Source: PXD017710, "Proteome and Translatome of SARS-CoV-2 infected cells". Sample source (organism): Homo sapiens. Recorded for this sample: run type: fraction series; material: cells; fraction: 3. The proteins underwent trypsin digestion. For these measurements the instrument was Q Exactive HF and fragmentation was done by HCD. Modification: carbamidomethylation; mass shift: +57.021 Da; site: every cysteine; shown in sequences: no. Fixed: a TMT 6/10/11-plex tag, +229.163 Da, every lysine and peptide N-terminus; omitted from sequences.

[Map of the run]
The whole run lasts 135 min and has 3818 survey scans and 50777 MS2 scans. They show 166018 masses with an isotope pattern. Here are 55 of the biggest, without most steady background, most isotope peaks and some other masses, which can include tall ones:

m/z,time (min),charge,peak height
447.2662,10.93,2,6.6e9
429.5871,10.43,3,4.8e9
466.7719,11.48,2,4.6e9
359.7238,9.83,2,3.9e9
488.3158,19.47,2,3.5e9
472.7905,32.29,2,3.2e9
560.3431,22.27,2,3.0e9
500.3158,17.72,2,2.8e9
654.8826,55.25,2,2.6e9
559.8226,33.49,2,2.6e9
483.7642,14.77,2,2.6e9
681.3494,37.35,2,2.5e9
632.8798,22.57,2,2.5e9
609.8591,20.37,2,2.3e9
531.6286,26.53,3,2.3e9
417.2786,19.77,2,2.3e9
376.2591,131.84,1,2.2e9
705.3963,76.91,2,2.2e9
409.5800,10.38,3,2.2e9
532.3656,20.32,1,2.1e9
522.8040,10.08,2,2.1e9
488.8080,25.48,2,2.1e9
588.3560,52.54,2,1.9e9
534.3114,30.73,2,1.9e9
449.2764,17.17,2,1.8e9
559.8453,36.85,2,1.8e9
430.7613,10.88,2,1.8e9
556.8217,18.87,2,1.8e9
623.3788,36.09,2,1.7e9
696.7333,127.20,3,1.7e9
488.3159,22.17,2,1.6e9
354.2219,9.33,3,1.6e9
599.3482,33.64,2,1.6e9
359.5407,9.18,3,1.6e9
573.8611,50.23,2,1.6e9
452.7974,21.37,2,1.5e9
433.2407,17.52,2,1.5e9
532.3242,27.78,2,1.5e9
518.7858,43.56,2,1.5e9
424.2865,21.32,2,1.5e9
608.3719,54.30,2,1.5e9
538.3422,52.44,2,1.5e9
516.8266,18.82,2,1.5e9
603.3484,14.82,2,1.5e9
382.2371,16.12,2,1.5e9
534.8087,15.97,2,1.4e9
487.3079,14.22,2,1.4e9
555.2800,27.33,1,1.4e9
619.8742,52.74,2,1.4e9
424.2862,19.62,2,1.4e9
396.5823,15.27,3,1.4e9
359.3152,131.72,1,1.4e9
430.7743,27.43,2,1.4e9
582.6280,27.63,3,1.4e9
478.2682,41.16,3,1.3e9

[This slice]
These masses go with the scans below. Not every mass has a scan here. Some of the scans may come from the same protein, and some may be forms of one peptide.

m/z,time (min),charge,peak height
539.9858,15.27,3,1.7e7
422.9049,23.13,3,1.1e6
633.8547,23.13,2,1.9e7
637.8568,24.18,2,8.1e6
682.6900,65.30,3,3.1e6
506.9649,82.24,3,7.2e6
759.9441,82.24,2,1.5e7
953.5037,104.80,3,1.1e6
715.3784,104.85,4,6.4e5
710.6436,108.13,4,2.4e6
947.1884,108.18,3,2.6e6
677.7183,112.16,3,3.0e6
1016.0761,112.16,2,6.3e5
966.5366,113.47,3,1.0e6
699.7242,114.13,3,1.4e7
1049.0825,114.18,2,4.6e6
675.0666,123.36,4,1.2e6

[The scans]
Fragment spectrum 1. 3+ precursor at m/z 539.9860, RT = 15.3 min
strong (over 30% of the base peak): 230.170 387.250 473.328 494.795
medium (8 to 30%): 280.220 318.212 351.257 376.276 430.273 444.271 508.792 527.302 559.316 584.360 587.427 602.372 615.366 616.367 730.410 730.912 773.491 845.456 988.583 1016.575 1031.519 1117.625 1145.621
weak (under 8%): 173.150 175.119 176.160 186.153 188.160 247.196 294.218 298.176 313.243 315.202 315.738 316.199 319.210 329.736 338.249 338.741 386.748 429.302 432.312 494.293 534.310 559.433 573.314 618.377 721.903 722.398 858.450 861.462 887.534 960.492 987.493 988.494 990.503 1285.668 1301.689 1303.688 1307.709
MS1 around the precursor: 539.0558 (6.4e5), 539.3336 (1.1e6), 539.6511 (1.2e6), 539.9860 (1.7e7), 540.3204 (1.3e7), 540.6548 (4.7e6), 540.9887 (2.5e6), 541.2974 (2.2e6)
Interpreted peaks:
230.170,whole tag
294.218,b1(2+)
329.736,b2(2+)
376.276,y1
387.250,b3(2+)
444.271,b4(2+)
473.328,y2
508.792,b5(2+)
534.310,p-17(3+)
559.433,a1
573.314,b6(2+)
584.360,y3-18
587.427,b1
602.372,y3
773.491,b3
845.456,y5
887.534,b4
960.492,y6
988.583,a5
1016.575,b5
1031.519,y7
1117.625,a6
1145.621,b6
Assignment: KADNEEPK
Probability correct: 0.99
Other contenders: none in contention

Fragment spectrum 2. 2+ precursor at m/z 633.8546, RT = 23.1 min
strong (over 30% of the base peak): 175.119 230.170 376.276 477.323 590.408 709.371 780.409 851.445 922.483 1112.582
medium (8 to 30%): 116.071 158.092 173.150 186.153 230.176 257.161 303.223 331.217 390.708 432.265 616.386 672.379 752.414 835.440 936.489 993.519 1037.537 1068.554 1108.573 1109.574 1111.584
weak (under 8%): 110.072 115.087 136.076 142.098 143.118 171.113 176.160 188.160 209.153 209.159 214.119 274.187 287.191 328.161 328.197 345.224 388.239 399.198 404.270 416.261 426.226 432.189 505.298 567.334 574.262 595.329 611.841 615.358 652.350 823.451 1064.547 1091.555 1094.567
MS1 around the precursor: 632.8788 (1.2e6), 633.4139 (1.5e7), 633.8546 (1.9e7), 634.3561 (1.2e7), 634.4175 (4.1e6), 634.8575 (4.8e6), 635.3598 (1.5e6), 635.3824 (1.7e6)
Interpreted peaks:
136.076,imm Y
158.092,y1-17
175.119,y1
214.119,AAA internal
230.170,whole tag
257.161,y2-17
274.187,y2
303.223,a1
328.197,y3-17
331.217,b1
345.224,y3
404.270,a2
416.261,y4
432.265,b2
567.334,a3
595.329,b3
615.358,y7
652.350,b4
672.379,y8
709.371,b5
752.414,a6
780.409,b6
823.451,a7
835.440,y9
851.445,b7
922.483,b8
936.489,y10
993.519,b9
Assignment: TTYGGAAAAVR
Probability correct: 0.99
Other contenders: none in contention

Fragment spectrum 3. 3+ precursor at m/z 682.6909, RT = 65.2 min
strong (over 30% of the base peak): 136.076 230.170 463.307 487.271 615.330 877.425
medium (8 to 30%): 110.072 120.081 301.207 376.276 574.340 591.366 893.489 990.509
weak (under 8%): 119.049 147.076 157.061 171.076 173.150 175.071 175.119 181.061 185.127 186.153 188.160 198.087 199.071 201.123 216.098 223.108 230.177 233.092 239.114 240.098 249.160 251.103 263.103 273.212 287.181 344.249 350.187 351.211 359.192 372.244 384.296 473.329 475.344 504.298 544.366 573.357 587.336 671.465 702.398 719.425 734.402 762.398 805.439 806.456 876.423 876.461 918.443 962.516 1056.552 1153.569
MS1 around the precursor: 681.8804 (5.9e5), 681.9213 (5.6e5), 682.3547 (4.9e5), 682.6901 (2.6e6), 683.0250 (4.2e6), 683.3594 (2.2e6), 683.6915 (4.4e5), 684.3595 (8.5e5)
Interpreted peaks:
120.081,imm F
136.076,imm Y
147.076,SS-28 internal
157.061,SS-18 internal
175.071,SS internal
198.087,SQ-18 internal
216.098,SQ internal
223.108,YS-28 internal
230.170,whole tag
233.092,YS-18 internal
251.103,YS internal
263.103,FD internal
273.212,a1
287.181,y3-18(2+)
301.207,b1
344.249,a2
351.211,y4-18(2+)
372.244,b2
376.276,y1
463.307,y2
487.271,b3
573.357,y3-18
574.340,y3-17
587.336,a4
591.366,y3
615.330,b4
702.398,y4-17
719.425,y4
734.402,a5
762.398,b5
806.456,y5
876.461,y6-17
877.425,b6
893.489,y6
962.516,a7
990.509,b7
1056.552,y7
1153.569,b8
Assignment: AADQFDIYSSQQSK
Probability correct: 0.99
Other contenders: none in contention

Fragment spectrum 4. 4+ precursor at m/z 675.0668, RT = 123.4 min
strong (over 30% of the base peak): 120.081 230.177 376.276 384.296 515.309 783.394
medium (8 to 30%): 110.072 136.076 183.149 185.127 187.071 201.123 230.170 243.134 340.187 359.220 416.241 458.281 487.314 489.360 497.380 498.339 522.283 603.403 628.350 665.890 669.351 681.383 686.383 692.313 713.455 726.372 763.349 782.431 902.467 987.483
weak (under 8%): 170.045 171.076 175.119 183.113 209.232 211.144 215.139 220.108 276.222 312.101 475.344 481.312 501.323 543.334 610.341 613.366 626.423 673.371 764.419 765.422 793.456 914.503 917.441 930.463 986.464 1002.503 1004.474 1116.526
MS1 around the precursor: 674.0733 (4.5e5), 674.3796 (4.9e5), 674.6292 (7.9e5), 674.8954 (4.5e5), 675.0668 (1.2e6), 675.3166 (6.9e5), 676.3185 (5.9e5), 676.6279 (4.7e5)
Interpreted peaks: none made
Assignment: not identified

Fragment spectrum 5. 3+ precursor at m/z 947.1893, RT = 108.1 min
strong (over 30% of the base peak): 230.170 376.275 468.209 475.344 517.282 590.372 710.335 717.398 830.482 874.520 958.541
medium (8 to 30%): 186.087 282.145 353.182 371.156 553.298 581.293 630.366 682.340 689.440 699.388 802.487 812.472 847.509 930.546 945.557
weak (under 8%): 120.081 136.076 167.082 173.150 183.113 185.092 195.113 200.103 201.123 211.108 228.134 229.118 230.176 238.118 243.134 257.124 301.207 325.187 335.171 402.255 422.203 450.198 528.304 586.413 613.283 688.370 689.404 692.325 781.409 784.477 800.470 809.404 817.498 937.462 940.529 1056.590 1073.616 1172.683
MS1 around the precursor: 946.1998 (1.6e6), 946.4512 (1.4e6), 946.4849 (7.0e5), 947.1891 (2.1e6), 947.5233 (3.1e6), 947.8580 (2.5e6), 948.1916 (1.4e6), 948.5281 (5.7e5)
Interpreted peaks:
167.082,PS-18 internal
183.113,LS-18 internal
185.092,PS internal
186.087,GQ internal
195.113,PP internal
200.103,QA internal
201.123,LS internal
228.134,VQ internal
229.118,DL internal
230.170,whole tag
243.134,LE internal
257.124,QAG internal
282.145,PPS internal
301.207,b1
353.182,PPSA internal
371.156,PSAD internal
376.275,y1
402.255,b2
468.209,PPSAD internal
475.344,y2
517.282,b3
528.304,y8-18(2+)
581.293,PPSADL internal
590.372,y3
613.283,PSADLE internal
630.366,b4
689.404,a5
689.440,y4
699.388,b5-18
717.398,b5
800.470,y5-17
802.487,a6
812.472,b6-18
817.498,y5
830.482,b6
874.520,y6
930.546,a7
940.529,b7-18
945.557,y7
958.541,b7
1056.590,y8-17
1073.616,y8
1172.683,y9
Assignment: ATDLSIQPPSADLEVQAGQVDVK
Probability correct: 0.99
Other contenders: none in contention

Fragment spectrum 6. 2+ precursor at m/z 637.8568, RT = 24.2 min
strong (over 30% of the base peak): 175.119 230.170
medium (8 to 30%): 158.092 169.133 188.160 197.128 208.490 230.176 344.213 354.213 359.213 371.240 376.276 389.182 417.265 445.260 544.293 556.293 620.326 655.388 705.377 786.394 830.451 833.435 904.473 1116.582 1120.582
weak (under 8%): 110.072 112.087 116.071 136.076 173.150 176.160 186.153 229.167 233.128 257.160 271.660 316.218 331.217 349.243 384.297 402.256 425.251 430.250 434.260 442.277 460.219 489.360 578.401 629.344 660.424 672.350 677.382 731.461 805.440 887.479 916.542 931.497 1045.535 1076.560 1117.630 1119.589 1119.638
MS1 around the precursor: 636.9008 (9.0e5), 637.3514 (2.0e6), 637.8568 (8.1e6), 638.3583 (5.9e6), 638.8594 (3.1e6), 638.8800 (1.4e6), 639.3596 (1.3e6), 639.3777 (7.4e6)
Interpreted peaks:
112.087,imm R-17
136.076,imm Y
158.092,y1-17
175.119,y1
230.170,whole tag
257.160,y2-17
316.218,a1
344.213,b1
354.213,y3-17
371.240,y3
389.182,PYQ internal
417.265,a2
425.251,y4-17
442.277,y4
445.260,b2
460.219,PYQA internal
629.344,p-17(2+)
677.382,a4
705.377,b4
805.440,a5
830.451,y7
833.435,b5
904.473,b6
931.497,y8
Assignment: NTPYQAPVR
Probability correct: 0.99
Other contenders: none in contention

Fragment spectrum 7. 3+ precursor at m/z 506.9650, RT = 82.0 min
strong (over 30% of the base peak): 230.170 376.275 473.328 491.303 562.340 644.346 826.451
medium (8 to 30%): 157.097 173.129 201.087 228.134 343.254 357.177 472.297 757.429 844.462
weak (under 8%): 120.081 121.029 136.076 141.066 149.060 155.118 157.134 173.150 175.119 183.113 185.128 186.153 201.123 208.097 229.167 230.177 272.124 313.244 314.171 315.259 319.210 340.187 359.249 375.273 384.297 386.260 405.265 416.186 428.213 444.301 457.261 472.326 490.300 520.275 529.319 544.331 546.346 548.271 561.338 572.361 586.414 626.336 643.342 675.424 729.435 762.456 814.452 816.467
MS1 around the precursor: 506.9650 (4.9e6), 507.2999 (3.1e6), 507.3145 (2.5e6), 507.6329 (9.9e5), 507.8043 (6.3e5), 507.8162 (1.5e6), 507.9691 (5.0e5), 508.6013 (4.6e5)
Interpreted peaks:
157.134,LA-28 internal
173.129,LS-28 internal
183.113,LS-18 internal
185.128,LA internal
201.123,LS internal
230.170,whole tag
315.259,a1
343.254,b1
359.249,y1-17
376.275,y1
444.301,a2
472.297,b2
491.303,y2
529.319,b3
544.331,y3-18
562.340,y3
626.336,b4-18
644.346,b4
675.424,y4
729.435,a5
757.429,b5
762.456,y5
816.467,a6
826.451,b6-18
844.462,b6
Assignment: LEGDLSLADK
Probability correct: 0.99
Other contenders: none in contention

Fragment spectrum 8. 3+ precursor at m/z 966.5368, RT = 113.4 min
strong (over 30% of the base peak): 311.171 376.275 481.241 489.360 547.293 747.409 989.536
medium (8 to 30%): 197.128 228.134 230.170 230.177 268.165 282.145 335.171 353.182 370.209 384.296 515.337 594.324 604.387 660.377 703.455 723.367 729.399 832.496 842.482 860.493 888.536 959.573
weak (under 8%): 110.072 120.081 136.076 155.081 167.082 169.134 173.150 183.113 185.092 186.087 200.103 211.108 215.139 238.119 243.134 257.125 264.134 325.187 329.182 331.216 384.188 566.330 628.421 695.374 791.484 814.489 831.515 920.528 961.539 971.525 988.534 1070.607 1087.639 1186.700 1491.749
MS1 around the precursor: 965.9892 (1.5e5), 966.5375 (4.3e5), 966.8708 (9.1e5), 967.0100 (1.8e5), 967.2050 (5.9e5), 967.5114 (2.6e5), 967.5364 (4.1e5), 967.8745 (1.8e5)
Interpreted peaks:
167.082,PS-18 internal
185.092,PS internal
186.087,GQ internal
200.103,AQ internal
215.139,IE-28 internal
228.134,VQ internal
230.170,whole tag
243.134,IE internal
257.125,QAG internal
264.134,PPS-18 internal
282.145,PPS internal
331.216,b1
353.182,PPSA internal
376.275,y1
384.188,PSAQ internal
481.241,PPSAQ internal
489.360,y2
547.293,b3
594.324,PPSAQL internal
604.387,y3
660.377,b4
703.455,y4
729.399,b5-18
747.409,b5
814.489,y5-17
831.515,y5
832.496,a6
842.482,b6-18
860.493,b6
888.536,y6
959.573,y7
961.539,a7
971.525,b7-18
989.536,b7
1070.607,y8-17
1087.639,y8
1186.700,y9
Assignment: TTDISIEPPSAQLEVQAGQVDLK
Probability correct: 0.99
Other contenders: none in contention

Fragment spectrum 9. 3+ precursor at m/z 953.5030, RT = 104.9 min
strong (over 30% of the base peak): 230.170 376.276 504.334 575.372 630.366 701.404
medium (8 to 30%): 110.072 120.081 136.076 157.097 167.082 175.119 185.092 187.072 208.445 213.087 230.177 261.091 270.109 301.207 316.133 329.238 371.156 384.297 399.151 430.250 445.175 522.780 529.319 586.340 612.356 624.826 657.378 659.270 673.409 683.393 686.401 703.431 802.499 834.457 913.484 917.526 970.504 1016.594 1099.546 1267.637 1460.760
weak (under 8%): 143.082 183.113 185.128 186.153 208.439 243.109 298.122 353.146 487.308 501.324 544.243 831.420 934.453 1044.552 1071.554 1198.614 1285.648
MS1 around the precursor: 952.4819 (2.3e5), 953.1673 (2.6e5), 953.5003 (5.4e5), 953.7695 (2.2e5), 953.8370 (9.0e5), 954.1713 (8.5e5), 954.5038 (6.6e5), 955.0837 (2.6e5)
Interpreted peaks:
157.097,PS-28 internal
167.082,PS-18 internal
185.092,PS internal
187.072,GE internal
213.087,PD internal
230.170,whole tag
261.091,ME internal
270.109,PDG internal
298.122,PSM-18 internal
301.207,b1
316.133,PSM internal
376.276,y1
399.151,PDGE internal
430.250,b2
445.175,PSME internal
487.308,y2-17
501.324,a3
504.334,y2
529.319,b3
544.243,PSMEV internal
575.372,y3
612.356,b4-18
630.366,b4
659.270,PSMEVD internal
673.409,a5
683.393,b5-18
686.401,y4-17
701.404,b5
703.431,y4
802.499,y5
913.484,b7
917.526,y6
970.504,b8
1016.594,y7
1071.554,a9
1099.546,b9
1198.614,b10
1267.637,b11-18
1285.648,b11
1460.760,y11
Assignment: AEVTAPDGEVSLPSMEVDVQAQK
Probability correct: 0.99
Other contenders: none in contention

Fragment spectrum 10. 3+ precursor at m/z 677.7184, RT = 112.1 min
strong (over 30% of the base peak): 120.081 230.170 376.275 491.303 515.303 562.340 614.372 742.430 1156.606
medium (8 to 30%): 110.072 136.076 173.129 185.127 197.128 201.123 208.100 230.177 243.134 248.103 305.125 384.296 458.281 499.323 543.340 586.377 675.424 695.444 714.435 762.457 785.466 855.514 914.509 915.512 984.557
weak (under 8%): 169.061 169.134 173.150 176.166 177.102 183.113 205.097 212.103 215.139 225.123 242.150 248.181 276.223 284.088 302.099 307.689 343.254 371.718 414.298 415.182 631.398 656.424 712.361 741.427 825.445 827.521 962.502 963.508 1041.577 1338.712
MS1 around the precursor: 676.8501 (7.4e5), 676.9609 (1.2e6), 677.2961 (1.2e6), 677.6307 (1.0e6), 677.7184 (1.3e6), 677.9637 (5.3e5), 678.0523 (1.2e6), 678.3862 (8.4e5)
Against scan 7, the neutral mass is about 512.26 Da heavier. The peaks in common include scan 7's b1, y1, y2, y3, y4 and y5. Shifted by that mass: scan 7's b2 to 984.557 (b7 here), b3 to 1041.577 (b8 here), b4 to 1156.606 (b9 here).
Interpreted peaks:
173.129,LS-28 internal
183.113,LS-18 internal
185.127,LA internal
201.123,LS internal
215.139,LE-28 internal
225.123,LE-18 internal
230.170,whole tag
242.150,QL internal
243.134,LE internal
284.088,EGD-18 internal
302.099,EGD internal
343.254,b1
376.275,y1
415.182,LEGD internal
458.281,b2
491.303,y2
515.303,b3
562.340,y3
586.377,a4
614.372,b4
675.424,y4
714.435,a5
742.430,b5
762.457,y5
827.521,a6
855.514,b6
984.557,b7
1041.577,b8
1156.606,b9
1338.712,b11-18
Assignment: LDGVQLEGDLSLADK
Probability correct: 0.99
Other contenders: none in contention

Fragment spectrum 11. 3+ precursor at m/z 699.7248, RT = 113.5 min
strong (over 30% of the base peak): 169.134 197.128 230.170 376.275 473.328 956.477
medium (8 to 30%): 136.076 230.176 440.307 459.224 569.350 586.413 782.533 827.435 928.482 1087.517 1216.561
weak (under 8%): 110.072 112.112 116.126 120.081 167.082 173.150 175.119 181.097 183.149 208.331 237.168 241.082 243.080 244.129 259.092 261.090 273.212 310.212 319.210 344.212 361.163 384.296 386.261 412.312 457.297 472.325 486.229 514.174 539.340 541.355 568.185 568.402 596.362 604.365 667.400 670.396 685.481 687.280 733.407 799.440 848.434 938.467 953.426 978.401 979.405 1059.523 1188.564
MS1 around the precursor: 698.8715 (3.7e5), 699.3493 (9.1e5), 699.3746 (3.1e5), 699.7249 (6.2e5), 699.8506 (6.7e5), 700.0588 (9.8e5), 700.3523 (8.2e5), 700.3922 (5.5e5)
Interpreted peaks:
169.134,VP-28 internal
197.128,VP internal
230.170,whole tag
237.168,y2(2+)
241.082,EE-18 internal
243.080,EM-18 internal
259.092,EE internal
261.090,EM internal
310.212,PVL internal
376.275,y1
412.312,a2
440.307,b2
473.328,y2
541.355,a3
568.402,y3-18
569.350,b3
586.413,y3
685.481,y4
782.533,y5
799.440,a5
827.435,b5
928.482,a6
938.467,b6-18
956.477,b6
1059.523,a7
1087.517,b7
1188.564,a8
1216.561,b8
Assignment: PLEEEEMEVPVLPK
Probability correct: 0.99
Other contenders: none in contention

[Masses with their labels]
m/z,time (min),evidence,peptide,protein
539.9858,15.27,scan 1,KADNEEPK,NUP153
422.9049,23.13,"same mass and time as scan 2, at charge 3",TTYGGAAAAVR,NUP153
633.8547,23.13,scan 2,TTYGGAAAAVR,NUP153
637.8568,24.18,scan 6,NTPYQAPVR,NUP153
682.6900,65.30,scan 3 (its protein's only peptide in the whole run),AADQFDIYSSQQSK,C5orf24 (rests on one peptide)
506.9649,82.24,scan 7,LEGDLSLADK,AHNAK2
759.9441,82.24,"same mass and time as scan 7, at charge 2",LEGDLSLADK,AHNAK2
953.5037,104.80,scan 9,AEVTAPDGEVSLPSMEVDVQAQK,AHNAK2
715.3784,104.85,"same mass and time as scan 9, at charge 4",AEVTAPDGEVSLPSMEVDVQAQK,AHNAK2
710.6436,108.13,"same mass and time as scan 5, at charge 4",ATDLSIQPPSADLEVQAGQVDVK,AHNAK2
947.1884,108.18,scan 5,ATDLSIQPPSADLEVQAGQVDVK,AHNAK2
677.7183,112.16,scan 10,LDGVQLEGDLSLADK,AHNAK2
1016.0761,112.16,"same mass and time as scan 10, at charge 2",LDGVQLEGDLSLADK,AHNAK2
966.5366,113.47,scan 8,TTDISIEPPSAQLEVQAGQVDLK,AHNAK2
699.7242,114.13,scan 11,PLEEEEMEVPVLPK,NUP153
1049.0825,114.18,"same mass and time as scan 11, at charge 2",PLEEEEMEVPVLPK,NUP153
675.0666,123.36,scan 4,unassigned,-

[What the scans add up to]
- Scans 1, 2, 6 and 11: 4 peptides of Nuclear pore complex protein Nup153 (NUP153, P49790). These scans cover residues 264-274, 280-288, 461-474 and 1121-1128 of its 1475 residues.
- Scans 5, 7, 8, 9 and 10: 5 peptides of Protein AHNAK2 (AHNAK2, Q8IVF2). These scans cover residues 815-824, 878-900, 950-972, 3023-3045 and 4110-4124 of its 5795 residues.